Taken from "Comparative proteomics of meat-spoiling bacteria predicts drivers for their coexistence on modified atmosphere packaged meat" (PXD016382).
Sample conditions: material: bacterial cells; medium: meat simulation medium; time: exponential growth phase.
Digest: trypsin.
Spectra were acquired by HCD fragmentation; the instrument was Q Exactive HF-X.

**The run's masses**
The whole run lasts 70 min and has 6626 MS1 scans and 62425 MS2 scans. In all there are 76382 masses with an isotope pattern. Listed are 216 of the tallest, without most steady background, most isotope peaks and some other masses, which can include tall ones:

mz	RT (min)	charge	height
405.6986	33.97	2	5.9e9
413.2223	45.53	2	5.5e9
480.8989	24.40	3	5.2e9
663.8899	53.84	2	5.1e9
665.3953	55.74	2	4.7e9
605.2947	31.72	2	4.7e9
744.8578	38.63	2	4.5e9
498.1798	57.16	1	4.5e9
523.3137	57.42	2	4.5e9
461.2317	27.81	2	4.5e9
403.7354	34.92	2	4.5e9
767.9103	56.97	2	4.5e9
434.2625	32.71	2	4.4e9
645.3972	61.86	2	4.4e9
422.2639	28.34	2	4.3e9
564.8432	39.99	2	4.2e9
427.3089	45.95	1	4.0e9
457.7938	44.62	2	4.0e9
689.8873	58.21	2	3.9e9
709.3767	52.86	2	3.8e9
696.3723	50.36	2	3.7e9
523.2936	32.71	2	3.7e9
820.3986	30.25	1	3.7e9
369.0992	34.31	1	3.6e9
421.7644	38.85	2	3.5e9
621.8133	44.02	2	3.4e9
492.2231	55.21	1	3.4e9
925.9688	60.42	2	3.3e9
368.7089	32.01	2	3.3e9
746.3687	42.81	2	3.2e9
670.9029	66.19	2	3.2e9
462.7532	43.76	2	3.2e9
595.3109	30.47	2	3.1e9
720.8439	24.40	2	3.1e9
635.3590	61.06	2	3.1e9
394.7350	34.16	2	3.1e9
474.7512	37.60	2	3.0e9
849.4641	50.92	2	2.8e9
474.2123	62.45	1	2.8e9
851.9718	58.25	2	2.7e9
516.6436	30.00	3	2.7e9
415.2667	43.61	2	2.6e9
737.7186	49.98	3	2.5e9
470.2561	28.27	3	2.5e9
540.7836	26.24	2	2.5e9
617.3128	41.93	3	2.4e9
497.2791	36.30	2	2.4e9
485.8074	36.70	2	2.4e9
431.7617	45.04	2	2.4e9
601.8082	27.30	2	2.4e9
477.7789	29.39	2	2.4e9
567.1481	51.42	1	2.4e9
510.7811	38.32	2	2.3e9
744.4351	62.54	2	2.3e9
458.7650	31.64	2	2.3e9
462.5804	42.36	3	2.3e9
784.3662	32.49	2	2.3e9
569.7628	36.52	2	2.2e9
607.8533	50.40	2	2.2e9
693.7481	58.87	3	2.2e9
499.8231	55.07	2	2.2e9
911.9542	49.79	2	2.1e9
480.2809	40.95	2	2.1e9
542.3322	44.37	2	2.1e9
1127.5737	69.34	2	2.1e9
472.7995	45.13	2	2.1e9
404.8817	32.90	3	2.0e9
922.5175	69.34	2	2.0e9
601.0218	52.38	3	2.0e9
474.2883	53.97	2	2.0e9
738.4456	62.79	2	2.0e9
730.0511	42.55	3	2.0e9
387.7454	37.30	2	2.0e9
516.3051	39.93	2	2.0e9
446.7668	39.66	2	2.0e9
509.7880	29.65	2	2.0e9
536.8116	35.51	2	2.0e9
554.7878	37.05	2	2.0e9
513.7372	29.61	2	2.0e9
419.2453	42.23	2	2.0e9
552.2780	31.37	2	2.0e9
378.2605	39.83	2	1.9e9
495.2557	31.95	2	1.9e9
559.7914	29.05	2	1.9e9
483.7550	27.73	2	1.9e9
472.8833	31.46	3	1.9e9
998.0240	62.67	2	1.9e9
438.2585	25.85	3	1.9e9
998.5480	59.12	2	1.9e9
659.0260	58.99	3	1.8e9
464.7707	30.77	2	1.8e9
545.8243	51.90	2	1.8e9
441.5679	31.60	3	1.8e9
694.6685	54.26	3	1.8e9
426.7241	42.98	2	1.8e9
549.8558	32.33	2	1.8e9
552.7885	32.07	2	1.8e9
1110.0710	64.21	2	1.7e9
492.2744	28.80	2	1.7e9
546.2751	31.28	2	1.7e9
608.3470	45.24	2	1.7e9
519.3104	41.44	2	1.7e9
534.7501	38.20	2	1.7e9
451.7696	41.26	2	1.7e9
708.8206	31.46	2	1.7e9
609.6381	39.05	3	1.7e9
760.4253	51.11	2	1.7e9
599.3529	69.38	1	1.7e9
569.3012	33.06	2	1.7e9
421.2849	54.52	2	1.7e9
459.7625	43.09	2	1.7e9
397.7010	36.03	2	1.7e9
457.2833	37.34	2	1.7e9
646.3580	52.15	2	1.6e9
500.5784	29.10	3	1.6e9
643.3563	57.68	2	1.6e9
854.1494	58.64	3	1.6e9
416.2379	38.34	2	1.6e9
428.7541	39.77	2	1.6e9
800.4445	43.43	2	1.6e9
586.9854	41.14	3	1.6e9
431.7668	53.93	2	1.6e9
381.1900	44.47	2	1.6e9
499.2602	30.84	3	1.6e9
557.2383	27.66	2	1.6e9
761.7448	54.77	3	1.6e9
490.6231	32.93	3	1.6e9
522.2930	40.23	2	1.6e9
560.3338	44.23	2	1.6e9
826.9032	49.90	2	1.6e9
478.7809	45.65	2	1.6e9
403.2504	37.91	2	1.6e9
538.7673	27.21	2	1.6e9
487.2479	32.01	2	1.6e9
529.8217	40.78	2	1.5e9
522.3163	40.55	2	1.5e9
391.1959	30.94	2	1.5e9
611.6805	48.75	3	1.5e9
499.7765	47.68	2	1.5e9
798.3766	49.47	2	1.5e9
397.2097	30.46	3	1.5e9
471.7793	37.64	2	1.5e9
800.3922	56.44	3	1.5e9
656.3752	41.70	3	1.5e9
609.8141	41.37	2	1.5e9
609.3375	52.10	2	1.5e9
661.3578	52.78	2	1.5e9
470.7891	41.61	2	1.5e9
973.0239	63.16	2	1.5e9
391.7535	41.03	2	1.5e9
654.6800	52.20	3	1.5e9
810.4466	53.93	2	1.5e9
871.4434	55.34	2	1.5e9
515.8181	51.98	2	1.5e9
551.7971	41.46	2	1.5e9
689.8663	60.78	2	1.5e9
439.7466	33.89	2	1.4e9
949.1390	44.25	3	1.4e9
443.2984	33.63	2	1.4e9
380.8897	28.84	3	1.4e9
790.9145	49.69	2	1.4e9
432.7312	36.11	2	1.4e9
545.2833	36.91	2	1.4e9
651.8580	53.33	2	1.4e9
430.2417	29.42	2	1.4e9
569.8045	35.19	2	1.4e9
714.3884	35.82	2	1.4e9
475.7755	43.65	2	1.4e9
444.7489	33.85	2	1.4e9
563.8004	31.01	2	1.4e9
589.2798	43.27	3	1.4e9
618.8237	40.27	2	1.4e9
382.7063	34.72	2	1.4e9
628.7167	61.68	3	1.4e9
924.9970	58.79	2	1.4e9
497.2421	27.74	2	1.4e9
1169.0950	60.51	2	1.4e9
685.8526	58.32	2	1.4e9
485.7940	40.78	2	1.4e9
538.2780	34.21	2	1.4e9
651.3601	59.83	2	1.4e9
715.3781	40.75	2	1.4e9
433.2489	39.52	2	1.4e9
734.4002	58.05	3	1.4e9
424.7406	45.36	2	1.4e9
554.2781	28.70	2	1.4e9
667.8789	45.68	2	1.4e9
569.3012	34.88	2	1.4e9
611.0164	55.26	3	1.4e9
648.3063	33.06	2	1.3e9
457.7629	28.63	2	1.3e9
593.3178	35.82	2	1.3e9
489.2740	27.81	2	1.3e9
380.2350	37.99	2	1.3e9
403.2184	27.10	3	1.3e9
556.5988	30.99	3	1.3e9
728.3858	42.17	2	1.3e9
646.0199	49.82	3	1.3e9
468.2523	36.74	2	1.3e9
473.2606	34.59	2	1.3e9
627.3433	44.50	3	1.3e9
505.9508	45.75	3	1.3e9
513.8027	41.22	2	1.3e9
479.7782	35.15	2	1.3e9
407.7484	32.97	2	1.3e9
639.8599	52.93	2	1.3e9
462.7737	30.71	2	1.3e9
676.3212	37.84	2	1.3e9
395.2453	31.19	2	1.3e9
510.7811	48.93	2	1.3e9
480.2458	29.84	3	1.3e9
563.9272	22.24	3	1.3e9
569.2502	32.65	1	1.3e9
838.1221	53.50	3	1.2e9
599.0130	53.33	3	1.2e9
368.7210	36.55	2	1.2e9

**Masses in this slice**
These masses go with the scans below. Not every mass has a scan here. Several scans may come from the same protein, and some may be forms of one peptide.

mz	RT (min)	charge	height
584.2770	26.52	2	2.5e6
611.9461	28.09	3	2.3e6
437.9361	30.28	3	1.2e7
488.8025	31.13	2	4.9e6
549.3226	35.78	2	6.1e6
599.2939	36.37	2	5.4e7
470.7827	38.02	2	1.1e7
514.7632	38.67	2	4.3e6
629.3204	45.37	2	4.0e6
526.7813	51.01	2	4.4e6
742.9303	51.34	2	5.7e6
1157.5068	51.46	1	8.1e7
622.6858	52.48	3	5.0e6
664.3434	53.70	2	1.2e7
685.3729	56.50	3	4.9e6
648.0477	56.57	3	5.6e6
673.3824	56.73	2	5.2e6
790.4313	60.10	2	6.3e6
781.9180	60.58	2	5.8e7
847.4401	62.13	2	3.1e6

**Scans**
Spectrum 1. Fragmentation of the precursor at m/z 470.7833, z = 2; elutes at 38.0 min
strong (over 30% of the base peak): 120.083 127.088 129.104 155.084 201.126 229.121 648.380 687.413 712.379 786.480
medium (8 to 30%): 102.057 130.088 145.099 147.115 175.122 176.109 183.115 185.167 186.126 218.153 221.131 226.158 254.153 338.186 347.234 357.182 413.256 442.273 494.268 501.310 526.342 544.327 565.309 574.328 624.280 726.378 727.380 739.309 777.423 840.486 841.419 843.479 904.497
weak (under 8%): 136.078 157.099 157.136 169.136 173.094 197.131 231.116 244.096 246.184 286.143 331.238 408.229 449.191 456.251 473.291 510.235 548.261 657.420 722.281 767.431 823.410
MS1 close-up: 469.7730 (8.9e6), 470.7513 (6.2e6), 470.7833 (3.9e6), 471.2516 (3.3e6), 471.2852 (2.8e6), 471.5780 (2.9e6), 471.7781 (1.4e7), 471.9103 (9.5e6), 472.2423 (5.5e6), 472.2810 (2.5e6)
Ranked matches:
#1 GPVINEIAK (confidence 0.99)
From: Bifunctional oligoribonuclease/PAP phosphatase NrnA (RAK27_06335, A0AAW9K178)
Interpreted peaks:
201.126: y2-NH3
155.084: b2
129.104: y1-H2O
127.088: a2
687.413: y6
786.480: y7
147.115: y1
574.328: y5
777.423: b8-NH3
254.153: b3
357.182: internal INE
102.057: Imm-E
130.088: y1-NH3
442.273: y8++
226.158: a3
218.153: y2
456.251: internal VINE
331.238: y3
Probable second peptide in the scan: KGQVLFDNGDYR, 3+, precursor 471.24. Ions: y1 175.122, b2 186.126, y2 338.186, b4 413.256, y4 510.235, b5 526.342, y5 624.280, y6 739.309

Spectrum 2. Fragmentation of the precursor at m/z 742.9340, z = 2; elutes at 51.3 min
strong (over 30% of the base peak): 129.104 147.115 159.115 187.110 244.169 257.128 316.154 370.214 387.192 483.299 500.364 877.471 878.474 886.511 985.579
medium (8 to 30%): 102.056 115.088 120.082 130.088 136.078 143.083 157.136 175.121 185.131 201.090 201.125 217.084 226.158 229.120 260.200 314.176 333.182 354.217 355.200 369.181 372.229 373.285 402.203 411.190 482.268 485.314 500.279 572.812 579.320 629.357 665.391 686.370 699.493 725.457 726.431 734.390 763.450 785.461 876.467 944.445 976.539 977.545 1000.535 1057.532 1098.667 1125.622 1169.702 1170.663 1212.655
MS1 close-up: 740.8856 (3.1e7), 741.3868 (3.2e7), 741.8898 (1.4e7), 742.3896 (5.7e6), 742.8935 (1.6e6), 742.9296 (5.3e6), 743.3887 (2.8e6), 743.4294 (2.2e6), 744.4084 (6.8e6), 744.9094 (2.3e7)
Ranked matches: unknown

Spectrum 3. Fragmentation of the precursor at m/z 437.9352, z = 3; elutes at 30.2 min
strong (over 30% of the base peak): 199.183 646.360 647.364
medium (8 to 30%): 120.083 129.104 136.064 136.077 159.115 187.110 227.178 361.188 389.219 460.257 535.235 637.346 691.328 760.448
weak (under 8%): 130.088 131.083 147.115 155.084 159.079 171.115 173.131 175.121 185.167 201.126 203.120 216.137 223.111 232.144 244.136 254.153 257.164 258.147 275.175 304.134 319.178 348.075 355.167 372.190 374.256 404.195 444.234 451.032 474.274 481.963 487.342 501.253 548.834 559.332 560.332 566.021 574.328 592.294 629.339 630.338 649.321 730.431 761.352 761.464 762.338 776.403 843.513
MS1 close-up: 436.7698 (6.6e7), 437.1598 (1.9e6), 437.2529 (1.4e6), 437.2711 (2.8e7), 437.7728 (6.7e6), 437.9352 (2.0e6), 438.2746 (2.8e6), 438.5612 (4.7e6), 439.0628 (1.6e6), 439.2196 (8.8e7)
Ranked matches:
#1 SKGPVINEIAKR (confidence 0.90)
From: Bifunctional oligoribonuclease/PAP phosphatase NrnA (RAK27_06335, A0AAW9K178)
Interpreted peaks:
548.834: y10++
560.332: b11-H2O++
730.431: y6
175.121: y1
374.256: y3
843.513: y7
216.137: b2
487.342: y4

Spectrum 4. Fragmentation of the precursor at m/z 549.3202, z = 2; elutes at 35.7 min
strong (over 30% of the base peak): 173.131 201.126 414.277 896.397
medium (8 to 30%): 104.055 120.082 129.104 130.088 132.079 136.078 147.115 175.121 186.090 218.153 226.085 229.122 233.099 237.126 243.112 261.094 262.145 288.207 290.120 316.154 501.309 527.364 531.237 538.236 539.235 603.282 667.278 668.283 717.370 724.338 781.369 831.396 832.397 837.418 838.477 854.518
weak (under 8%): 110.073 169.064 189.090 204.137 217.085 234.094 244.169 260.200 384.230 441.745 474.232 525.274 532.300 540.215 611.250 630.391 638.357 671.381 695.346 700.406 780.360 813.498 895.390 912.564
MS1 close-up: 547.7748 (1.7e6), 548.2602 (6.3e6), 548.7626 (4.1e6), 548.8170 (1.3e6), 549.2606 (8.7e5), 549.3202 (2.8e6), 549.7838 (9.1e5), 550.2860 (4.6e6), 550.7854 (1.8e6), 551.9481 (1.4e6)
Ranked matches:
#1 NQNNVLPVAK selected as M+1 (confidence 0.99)
From: beta-glucosidase (RAK27_06410, A0AAW9K193)
Interpreted peaks:
414.277: y4
201.126: y2-NH3
129.104: y1-H2O
147.115: y1
527.364: y5
243.112: b2
130.088: y1-NH3
218.153: y2
854.518: y8
226.085: b2-NH3

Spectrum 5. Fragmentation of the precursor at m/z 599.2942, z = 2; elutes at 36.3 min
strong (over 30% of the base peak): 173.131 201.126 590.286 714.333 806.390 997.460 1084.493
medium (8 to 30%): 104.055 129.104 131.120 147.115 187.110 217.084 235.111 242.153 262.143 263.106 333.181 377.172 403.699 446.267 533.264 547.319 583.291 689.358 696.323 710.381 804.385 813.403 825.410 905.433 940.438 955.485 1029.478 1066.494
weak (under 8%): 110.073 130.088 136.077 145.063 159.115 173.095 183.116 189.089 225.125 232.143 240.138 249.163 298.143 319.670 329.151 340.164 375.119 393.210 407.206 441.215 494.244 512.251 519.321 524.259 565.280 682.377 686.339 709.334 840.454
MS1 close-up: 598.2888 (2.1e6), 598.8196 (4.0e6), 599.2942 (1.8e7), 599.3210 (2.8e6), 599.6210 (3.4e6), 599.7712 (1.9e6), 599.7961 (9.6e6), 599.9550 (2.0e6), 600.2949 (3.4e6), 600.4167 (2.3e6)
Ranked matches:
#1 ISGDDYTLGEK (confidence 0.99)
From: Bifunctional oligoribonuclease/PAP phosphatase NrnA (RAK27_06335, A0AAW9K178)
Interpreted peaks:
1084.493: y10
590.286: p-H2O++
997.460: y9
173.131: a2
201.126: b2
333.181: y3
825.410: y7
710.381: y6
147.115: y1
446.267: y4
129.104: y1-H2O
547.319: y5
940.438: y8
136.077: Imm-Y
145.063: internal SG
130.088: y1-NH3
183.116: b2-H2O
375.119: internal SGDD
240.138: b3-H2O

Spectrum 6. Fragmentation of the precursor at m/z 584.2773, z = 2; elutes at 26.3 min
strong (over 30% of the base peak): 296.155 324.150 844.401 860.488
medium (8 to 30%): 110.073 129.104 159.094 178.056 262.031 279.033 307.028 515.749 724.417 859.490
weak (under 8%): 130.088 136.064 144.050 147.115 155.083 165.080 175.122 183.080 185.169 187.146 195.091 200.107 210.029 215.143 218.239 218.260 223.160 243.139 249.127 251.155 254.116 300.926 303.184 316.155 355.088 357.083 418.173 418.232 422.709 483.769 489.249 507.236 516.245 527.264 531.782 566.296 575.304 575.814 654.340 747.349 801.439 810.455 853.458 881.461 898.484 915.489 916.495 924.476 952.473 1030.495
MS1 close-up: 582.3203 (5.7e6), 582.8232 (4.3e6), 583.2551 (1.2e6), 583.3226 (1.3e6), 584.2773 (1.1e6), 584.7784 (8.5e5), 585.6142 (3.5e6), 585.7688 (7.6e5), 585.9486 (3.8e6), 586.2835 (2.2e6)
Ranked matches:
#1 HWPGGGSGEAGR (confidence 0.65)
From: beta-glucosidase (RAK27_06410, A0AAW9K193), if the peptide is right
Interpreted peaks:
844.401: y10
324.150: b2
296.155: a2
110.073: Imm-H
159.094: Imm-W
515.749: y11++
422.709: y10++
175.122: y1
303.184: y3
747.349: y9
507.236: y11-NH3++
1030.495: y11
489.249: y5
155.083: internal PG

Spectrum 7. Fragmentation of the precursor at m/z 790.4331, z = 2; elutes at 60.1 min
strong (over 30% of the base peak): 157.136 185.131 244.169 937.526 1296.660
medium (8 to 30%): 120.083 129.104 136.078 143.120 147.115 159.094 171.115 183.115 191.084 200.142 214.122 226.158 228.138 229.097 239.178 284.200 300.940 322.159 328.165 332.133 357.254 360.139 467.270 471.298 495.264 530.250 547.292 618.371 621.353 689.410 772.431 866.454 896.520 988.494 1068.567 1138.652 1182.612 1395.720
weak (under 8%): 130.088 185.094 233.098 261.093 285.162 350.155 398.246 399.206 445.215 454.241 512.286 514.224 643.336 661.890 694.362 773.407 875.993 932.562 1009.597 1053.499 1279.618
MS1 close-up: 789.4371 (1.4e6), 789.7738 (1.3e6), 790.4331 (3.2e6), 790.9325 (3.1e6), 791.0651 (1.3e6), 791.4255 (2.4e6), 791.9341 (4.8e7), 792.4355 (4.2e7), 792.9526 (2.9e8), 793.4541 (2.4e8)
Ranked matches:
#1 IAVNNMFTAFNLPK (confidence 0.99)
From: RDD family protein (RAK27_04990, A0AAW9K2P3)
Interpreted peaks:
185.131: b2
244.169: y2
937.526: y8
157.136: a2
1296.660: y11
1068.567: y9
1182.612: y10
495.264: b5-NH3
689.410: y6
618.371: y5
120.083: Imm-F
200.142: internal NL-CO
129.104: y1-H2O
284.200: b3
229.097: internal NN
214.122: internal VN
471.298: y4
147.115: y1
143.120: internal AV-CO
328.165: internal VNN
357.254: y3
360.139: internal NNM
228.138: internal NL
171.115: internal AV
226.158: y2-H2O
1395.720: y12
398.246: b4
512.286: b5
399.206: internal AVNN
1279.618: y11-NH3
130.088: y1-NH3
643.336: b6

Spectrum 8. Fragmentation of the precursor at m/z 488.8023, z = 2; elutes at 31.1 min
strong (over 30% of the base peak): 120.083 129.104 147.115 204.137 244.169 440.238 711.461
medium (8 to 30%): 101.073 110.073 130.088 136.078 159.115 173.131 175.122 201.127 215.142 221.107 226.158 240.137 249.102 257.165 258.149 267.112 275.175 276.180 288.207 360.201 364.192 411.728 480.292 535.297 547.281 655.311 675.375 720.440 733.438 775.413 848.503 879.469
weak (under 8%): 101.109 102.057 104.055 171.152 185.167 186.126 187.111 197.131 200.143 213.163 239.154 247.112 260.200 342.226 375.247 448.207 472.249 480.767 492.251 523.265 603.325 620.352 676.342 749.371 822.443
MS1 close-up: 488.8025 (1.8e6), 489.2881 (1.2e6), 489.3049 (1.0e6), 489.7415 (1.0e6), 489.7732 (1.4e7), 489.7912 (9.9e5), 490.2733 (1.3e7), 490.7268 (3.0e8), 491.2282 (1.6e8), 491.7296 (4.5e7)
Ranked matches:
#1 KQTVYIPK (confidence 0.99)
From: beta-glucosidase (RAK27_06410, A0AAW9K193)
Interpreted peaks:
129.104: y1-H2O
244.169: y2
147.115: y1
136.078: Imm-Y
130.088: y1-NH3
226.158: y2-H2O
101.073: Imm-Q
240.137: b2-NH3
733.438: b6
720.440: y6
257.165: b2
364.192: internal TVY
480.292: p-NH3++
848.503: y7
620.352: b5
239.154: b2-H2O
603.325: b5-NH3
101.109: a1
492.251: internal QTVY

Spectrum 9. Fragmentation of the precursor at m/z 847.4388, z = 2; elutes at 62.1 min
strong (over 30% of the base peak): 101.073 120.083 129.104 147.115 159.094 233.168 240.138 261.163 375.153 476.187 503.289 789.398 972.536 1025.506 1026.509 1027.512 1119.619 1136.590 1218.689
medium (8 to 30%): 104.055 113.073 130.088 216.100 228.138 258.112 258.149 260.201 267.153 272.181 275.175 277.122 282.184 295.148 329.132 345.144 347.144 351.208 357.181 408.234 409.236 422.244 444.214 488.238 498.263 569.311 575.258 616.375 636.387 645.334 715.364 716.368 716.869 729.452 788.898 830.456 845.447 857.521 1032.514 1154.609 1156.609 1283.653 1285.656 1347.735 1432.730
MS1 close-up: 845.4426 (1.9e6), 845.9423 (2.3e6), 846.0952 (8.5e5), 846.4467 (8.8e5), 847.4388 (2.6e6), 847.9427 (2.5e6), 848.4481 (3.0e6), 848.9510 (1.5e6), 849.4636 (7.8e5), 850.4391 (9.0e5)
Ranked matches:
#1 MSQEVFDQILNEIK (confidence 0.99)
From: Bifunctional oligoribonuclease/PAP phosphatase NrnA (RAK27_06335, A0AAW9K178)
Interpreted peaks:
1119.619: y9
129.104: y1-H2O
120.083: Imm-F
476.187: b4
101.073: Imm-Q
147.115: y1
1218.689: y10
503.289: y4
616.375: y5
1347.735: y11
357.181: internal QEV
104.055: Imm-M
329.132: b3-H2O
345.144: internal SQE
347.144: b3
130.088: y1-NH3
857.521: y7
260.201: y2
444.214: internal SQEV
575.258: b5

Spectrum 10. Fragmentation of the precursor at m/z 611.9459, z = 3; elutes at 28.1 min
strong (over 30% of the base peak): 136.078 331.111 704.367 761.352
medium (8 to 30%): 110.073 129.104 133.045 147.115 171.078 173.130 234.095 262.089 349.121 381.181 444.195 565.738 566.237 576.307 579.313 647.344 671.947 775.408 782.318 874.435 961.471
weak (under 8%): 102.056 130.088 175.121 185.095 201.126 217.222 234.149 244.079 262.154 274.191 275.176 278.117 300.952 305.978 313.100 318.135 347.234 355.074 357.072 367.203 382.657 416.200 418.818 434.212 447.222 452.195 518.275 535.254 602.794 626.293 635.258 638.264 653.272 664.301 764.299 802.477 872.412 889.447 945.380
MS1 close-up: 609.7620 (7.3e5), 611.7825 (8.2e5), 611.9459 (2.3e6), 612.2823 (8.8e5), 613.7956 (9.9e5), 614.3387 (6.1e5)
Ranked matches:
#1 HGADANSEYNAGAGGDISK (confidence 0.99)
From: beta-glucosidase (RAK27_06410, A0AAW9K193)
Interpreted peaks:
136.078: Imm-Y
704.367: y8
782.318: b8
566.237: b6
576.307: y6
129.104: y1-H2O
775.408: y9
147.115: y1
565.738: b11++
110.073: Imm-H
647.344: y7
945.380: b9
102.056: Imm-E
889.447: y10
318.135: b7-H2O++
130.088: y1-NH3
382.657: b8-H2O++
234.149: y2
635.258: b7-H2O
452.195: b5
653.272: b7
347.234: y3
626.293: y13-NH3++

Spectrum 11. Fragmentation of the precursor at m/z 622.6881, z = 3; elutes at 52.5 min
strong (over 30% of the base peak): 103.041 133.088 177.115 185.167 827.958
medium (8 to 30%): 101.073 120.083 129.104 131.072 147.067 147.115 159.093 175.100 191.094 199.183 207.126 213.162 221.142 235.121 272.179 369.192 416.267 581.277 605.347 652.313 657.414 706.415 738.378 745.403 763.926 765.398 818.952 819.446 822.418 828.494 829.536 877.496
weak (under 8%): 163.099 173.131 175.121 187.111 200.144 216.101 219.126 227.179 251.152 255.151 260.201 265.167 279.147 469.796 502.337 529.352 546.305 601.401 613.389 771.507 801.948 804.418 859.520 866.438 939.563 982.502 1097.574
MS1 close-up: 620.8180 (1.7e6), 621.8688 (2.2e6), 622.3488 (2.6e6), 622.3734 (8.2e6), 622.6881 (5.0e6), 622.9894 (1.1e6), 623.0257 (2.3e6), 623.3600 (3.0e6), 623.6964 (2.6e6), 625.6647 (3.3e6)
Ranked matches:
#1 RPDPDALGSQGGLVEILK selected as M+1 (confidence 0.90)
From: Bifunctional oligoribonuclease/PAP phosphatase NrnA (RAK27_06335, A0AAW9K178)
Interpreted peaks:
652.313: b6
765.398: b7
147.115: y1
129.104: y1-H2O
822.418: b8
369.192: b3
101.073: Imm-Q
581.277: b5
738.378: b15-NH3++
771.507: y7
601.401: y5
260.201: y2
469.796: y9-H2O++
804.418: b8-H2O
939.563: y9-NH3

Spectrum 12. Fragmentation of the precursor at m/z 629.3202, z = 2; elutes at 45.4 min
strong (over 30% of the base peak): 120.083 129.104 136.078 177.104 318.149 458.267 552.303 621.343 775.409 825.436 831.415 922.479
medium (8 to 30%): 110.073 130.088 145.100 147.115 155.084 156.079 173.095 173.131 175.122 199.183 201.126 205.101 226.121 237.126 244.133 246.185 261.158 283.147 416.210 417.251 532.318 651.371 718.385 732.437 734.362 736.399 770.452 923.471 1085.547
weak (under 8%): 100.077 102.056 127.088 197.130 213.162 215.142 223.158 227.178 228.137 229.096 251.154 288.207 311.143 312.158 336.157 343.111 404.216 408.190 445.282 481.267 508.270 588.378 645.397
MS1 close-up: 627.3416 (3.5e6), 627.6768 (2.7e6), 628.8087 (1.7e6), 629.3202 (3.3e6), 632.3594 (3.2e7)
Ranked matches:
#1 ATYFGPYPDVK (confidence 0.99)
From: UvrABC system protein C (uvrC, A0AAW9JUW2)
Interpreted peaks:
136.078: Imm-Y
775.409: y7
458.267: y4
129.104: y1-H2O
177.104: internal FG-CO
318.149: b3-H2O
120.083: Imm-F
922.479: y8
147.115: y1
283.147: internal YF-CO
246.185: y2
718.385: y6
173.095: b2
130.088: y1-NH3
145.100: a2
205.101: internal FG
1085.547: y9
155.084: b2-H2O
312.158: internal PDV
336.157: b3
311.143: internal YF

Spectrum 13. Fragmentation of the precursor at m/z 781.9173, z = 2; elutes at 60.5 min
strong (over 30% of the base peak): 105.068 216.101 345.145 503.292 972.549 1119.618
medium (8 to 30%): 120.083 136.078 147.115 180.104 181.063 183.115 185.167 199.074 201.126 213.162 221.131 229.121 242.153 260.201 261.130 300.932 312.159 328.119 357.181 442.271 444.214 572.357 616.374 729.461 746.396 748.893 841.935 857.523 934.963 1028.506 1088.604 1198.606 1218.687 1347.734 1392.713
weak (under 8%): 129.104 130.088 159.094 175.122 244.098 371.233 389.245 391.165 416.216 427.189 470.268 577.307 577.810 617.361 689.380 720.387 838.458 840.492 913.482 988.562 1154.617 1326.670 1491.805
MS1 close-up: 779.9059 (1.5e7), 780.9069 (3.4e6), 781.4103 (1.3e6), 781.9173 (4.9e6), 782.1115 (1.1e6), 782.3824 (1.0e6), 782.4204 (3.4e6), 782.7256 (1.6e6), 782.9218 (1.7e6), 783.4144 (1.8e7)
Relative to scan 9, this peptide measures about 131.04 Da lighter. Shared peaks include scan 9's y1, y2, y4, y5, y7, y9, y10 and y11. Moved by the same mass: scan 9's b3 to 216.101 (b2 here), b4 to 345.145 (b3 here), b5 to 444.214 (b4 here).
Ranked matches:
#1 SQEVFDQILNEIK (confidence 0.99)
From: Bifunctional oligoribonuclease/PAP phosphatase NrnA (RAK27_06335, A0AAW9K178)
Interpreted peaks:
216.101: b2
345.145: b3
1119.618: y9
503.292: y4
972.549: y8
1347.734: y11
120.083: Imm-F
1218.687: y10
201.126: internal EV-CO
616.374: y5
444.214: b4
147.115: y1
229.121: internal EV
328.119: b3-NH3
857.523: y7
357.181: internal QEV
199.074: b2-NH3
729.461: y6
260.201: y2
242.153: internal QI
427.189: b4-NH3
129.104: y1-H2O
391.165: internal FDQ
130.088: y1-NH3
244.098: internal DQ
389.245: y3
371.233: y3-H2O
470.268: internal DQIL
840.492: y7-NH3

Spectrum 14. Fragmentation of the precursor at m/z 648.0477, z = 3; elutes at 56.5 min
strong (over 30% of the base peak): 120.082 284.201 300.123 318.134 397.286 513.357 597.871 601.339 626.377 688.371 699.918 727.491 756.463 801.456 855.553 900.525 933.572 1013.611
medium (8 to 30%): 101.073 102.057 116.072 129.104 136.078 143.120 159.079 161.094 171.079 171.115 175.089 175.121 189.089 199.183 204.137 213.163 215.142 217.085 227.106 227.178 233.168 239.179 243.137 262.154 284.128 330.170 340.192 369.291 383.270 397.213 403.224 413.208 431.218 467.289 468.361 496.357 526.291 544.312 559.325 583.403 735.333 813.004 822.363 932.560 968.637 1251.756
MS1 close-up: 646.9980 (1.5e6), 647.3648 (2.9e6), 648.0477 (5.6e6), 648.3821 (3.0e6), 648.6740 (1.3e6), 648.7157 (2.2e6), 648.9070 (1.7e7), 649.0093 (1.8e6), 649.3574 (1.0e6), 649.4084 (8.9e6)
Ranked matches:
#1 TSELLFGPELQTIPLKR (confidence 0.99)
From: UvrABC system protein C (uvrC, A0AAW9JUW2)
Interpreted peaks:
699.918: y12++
513.357: y4
626.377: y11++
300.123: b3-H2O
120.082: Imm-F
597.871: y10++
318.134: b3
855.553: y7
727.491: y6
756.463: y13++
161.094: a2
189.089: b2
431.218: b4
171.079: b2-H2O
199.183: internal LL-CO
175.121: y1
227.178: internal LL
243.137: internal EL
102.057: Imm-E
968.637: y8
284.128: internal GPE
813.004: y14++
413.208: b4-H2O
215.142: internal TI
1251.756: y11
101.073: Imm-Q
227.106: internal PE
330.170: internal SEL
217.085: internal SE
340.192: internal PEL
403.224: a4
397.213: internal GPEL
526.291: b5-H2O
Probable second peptide in the scan: GLLIVLSGPSGVGK, 2+, precursor 648.91. Ions: b2 171.115, y2 204.137, b3 284.201, b4 397.286, b5 496.357, y6 544.312, y7 601.339, y8 688.371, y9 801.456, y10 900.525, y11 1013.611

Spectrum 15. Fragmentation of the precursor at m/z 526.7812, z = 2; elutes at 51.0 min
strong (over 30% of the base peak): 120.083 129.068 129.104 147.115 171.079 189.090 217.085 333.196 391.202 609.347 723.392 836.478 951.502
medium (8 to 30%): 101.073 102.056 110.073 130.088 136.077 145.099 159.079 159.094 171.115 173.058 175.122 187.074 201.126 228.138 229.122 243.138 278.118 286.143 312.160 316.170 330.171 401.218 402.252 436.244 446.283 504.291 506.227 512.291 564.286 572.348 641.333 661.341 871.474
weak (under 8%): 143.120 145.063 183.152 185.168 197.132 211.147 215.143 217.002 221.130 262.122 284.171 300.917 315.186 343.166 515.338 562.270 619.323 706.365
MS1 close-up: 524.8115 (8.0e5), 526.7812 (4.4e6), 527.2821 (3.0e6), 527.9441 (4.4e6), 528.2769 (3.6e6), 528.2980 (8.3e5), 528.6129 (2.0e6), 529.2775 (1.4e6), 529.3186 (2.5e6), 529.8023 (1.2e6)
Ranked matches:
#1 TDLNYLWK (confidence 0.99)
From: Uncharacterized protein (RAK27_05100, A0AAW9JTT9)
Interpreted peaks:
333.196: y2
217.085: b2
836.478: y6
189.090: a2
723.392: y5
391.202: internal LNY
147.115: y1
951.502: y7
609.347: y4
129.104: y1-H2O
446.283: y3
130.088: y1-NH3
159.094: Imm-W
136.077: Imm-Y
228.138: internal LN
201.126: internal DL-CO
278.118: internal NY
504.291: internal LNYL
312.160: b3-H2O
316.170: y2-NH3
330.171: b3
229.122: internal DL
706.365: y5-NH3
343.166: internal DLN
315.186: y2-H2O

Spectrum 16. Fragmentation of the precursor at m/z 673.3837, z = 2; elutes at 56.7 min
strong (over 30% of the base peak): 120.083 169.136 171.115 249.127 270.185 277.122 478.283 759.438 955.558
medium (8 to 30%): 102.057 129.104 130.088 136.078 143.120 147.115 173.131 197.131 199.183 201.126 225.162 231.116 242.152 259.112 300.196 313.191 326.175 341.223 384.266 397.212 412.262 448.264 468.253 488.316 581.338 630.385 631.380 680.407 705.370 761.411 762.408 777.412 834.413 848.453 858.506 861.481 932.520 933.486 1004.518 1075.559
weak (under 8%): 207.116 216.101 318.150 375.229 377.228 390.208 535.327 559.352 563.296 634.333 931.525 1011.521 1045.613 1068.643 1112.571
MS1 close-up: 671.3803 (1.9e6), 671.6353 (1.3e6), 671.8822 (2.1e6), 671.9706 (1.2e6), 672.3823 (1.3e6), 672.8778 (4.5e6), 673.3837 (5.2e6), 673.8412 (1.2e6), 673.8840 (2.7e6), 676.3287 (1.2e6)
Ranked matches:
#1 EFLPVEAALVEK selected as M+1 (confidence 0.99)
From: beta-glucosidase (RAK27_06410, A0AAW9K193)
Interpreted peaks:
277.122: b2
955.558: y9
249.127: a2
478.283: y9++
169.136: internal PV-CO
759.438: y7
120.083: Imm-F
197.131: internal PV
581.338: internal PVEAAL
259.112: b2-H2O
147.115: y1
630.385: y6
326.175: internal PVE
129.104: y1-H2O
468.253: internal PVEAA
858.506: y8
102.057: a1
397.212: internal PVEA
130.088: y1-NH3
488.316: y4
559.352: y5
375.229: y3
1068.643: y10
390.208: b3

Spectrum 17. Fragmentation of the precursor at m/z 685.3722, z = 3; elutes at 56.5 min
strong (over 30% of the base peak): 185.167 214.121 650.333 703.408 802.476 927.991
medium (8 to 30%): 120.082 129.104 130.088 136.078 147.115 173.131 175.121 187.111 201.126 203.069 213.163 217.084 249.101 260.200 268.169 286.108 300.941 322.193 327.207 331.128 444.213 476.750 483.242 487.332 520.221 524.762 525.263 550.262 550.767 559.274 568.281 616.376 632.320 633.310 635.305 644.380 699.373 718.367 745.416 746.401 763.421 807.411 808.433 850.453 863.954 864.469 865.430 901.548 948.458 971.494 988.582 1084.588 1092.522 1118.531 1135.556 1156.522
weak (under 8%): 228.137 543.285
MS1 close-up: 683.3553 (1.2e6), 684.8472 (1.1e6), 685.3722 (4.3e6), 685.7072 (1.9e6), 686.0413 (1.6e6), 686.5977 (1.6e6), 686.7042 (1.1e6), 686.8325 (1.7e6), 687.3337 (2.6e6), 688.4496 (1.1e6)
Ranked matches:
#1 QHVGDLLSDTSVVSENLLK (confidence 0.99)
From: RDD family protein (RAK27_04990, A0AAW9K2P3)
Interpreted peaks:
802.476: y7
703.408: y6
650.333: b6
901.548: y8
763.421: b7
173.131: internal LS-CO
147.115: y1
988.582: y9
260.200: y2
633.310: b6-NH3
525.263: b10-H2O++ M+1
1135.556: b11-H2O
524.762: b10-H2O++
129.104: y1-H2O
616.376: y5
487.332: y4
444.213: internal SENL
520.221: b5-NH3
948.458: b9-NH3
249.101: b2-NH3
203.069: internal SD
632.320: b6-H2O
483.242: b9++
568.281: b11-H2O++
746.401: b7-NH3
808.433: y15-NH3++
201.126: internal LS
745.416: b7-H2O
130.088: y1-NH3
217.084: internal DT
187.111: internal SV
331.128: internal SEN
850.453: b8
228.137: internal NL

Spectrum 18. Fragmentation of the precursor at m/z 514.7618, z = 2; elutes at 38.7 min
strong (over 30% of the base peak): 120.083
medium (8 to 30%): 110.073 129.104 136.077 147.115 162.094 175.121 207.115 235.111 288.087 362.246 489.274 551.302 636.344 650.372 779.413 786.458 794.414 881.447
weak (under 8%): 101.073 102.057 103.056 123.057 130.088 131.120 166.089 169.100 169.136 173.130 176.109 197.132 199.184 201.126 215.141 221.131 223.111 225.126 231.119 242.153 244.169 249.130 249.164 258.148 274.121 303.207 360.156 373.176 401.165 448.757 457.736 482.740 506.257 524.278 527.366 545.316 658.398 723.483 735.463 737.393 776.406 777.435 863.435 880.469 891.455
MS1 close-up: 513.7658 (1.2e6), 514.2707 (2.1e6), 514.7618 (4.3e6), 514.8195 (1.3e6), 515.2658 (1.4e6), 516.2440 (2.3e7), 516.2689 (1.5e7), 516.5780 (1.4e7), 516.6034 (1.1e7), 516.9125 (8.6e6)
Ranked matches:
#1 FSGTFGEGVK (confidence 0.99)
From: beta-glucosidase (RAK27_06410, A0AAW9K193)
Interpreted peaks:
120.083: Imm-F
207.115: a2
794.414: y8
881.447: y9
129.104: y1-H2O
147.115: y1
636.344: y6
235.111: b2
489.274: y5
130.088: y1-NH3
303.207: y3
863.435: y9-H2O
776.406: y8-H2O
737.393: y7
102.057: Imm-E
274.121: b3-H2O
Probable second peptide in the scan: FTEVGYVGR, 2+, precursor 514.27. Ions: y1 175.121, y5 551.302, y6 650.372, y7 779.413, y8 880.469

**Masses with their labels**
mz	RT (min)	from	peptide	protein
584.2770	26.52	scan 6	HWPGGGSGEAGR (uncertain)	beta-glucosidase (A0AAW9K193), if the peptide is right
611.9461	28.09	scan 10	HGADANSEYNAGAGGDISK	beta-glucosidase (A0AAW9K193)
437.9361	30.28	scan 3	SKGPVINEIAKR	Bifunctional oligoribonuclease/PAP phosphatase NrnA (A0AAW9K178)
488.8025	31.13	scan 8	KQTVYIPK	beta-glucosidase (A0AAW9K193)
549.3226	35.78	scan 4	NQNNVLPVAK selected as M+1	beta-glucosidase (A0AAW9K193)
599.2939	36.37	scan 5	ISGDDYTLGEK	Bifunctional oligoribonuclease/PAP phosphatase NrnA (A0AAW9K178)
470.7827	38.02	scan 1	GPVINEIAK	Bifunctional oligoribonuclease/PAP phosphatase NrnA (A0AAW9K178)
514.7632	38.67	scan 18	FSGTFGEGVK	beta-glucosidase (A0AAW9K193)
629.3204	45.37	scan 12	ATYFGPYPDVK	uvrC
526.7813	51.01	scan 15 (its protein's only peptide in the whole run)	TDLNYLWK	Uncharacterized protein (A0AAW9JTT9) (rests on one peptide)
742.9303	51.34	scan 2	unassigned	-
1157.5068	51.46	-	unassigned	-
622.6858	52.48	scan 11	RPDPDALGSQGGLVEILK selected as M+1	Bifunctional oligoribonuclease/PAP phosphatase NrnA (A0AAW9K178)
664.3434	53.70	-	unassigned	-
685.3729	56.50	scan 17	QHVGDLLSDTSVVSENLLK	RDD family protein (A0AAW9K2P3)
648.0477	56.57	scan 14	TSELLFGPELQTIPLKR	uvrC
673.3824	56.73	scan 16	EFLPVEAALVEK selected as M+1	beta-glucosidase (A0AAW9K193)
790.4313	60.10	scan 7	IAVNNMFTAFNLPK	RDD family protein (A0AAW9K2P3)
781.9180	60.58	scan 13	SQEVFDQILNEIK	Bifunctional oligoribonuclease/PAP phosphatase NrnA (A0AAW9K178)
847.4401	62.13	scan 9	MSQEVFDQILNEIK	Bifunctional oligoribonuclease/PAP phosphatase NrnA (A0AAW9K178)

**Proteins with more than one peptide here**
- Scans 1, 3, 5, 9, 11 and 13: 6 peptides of Bifunctional oligoribonuclease/PAP phosphatase NrnA (RAK27_06335, A0AAW9K178). These scans cover residues 1-14, 26-43, 91-101 and 271-282 of its 318 residues.
- Scans 4, 8, 10, 16 and 18: 5 peptides of beta-glucosidase (RAK27_06410, A0AAW9K193). These scans cover residues 186-204, 255-264, 520-537 and 555-566 of its 770 residues. Scan 6 may belong here too.
- Scans 7 and 17: 2 peptides of RDD family protein (RAK27_04990, A0AAW9K2P3). These scans cover residues 133-146 and 230-248 of its 255 residues.
- Scans 12 and 14: 2 peptides of UvrABC system protein C (uvrC, A0AAW9JUW2). These scans cover residues 124-134 and 488-504 of its 602 residues.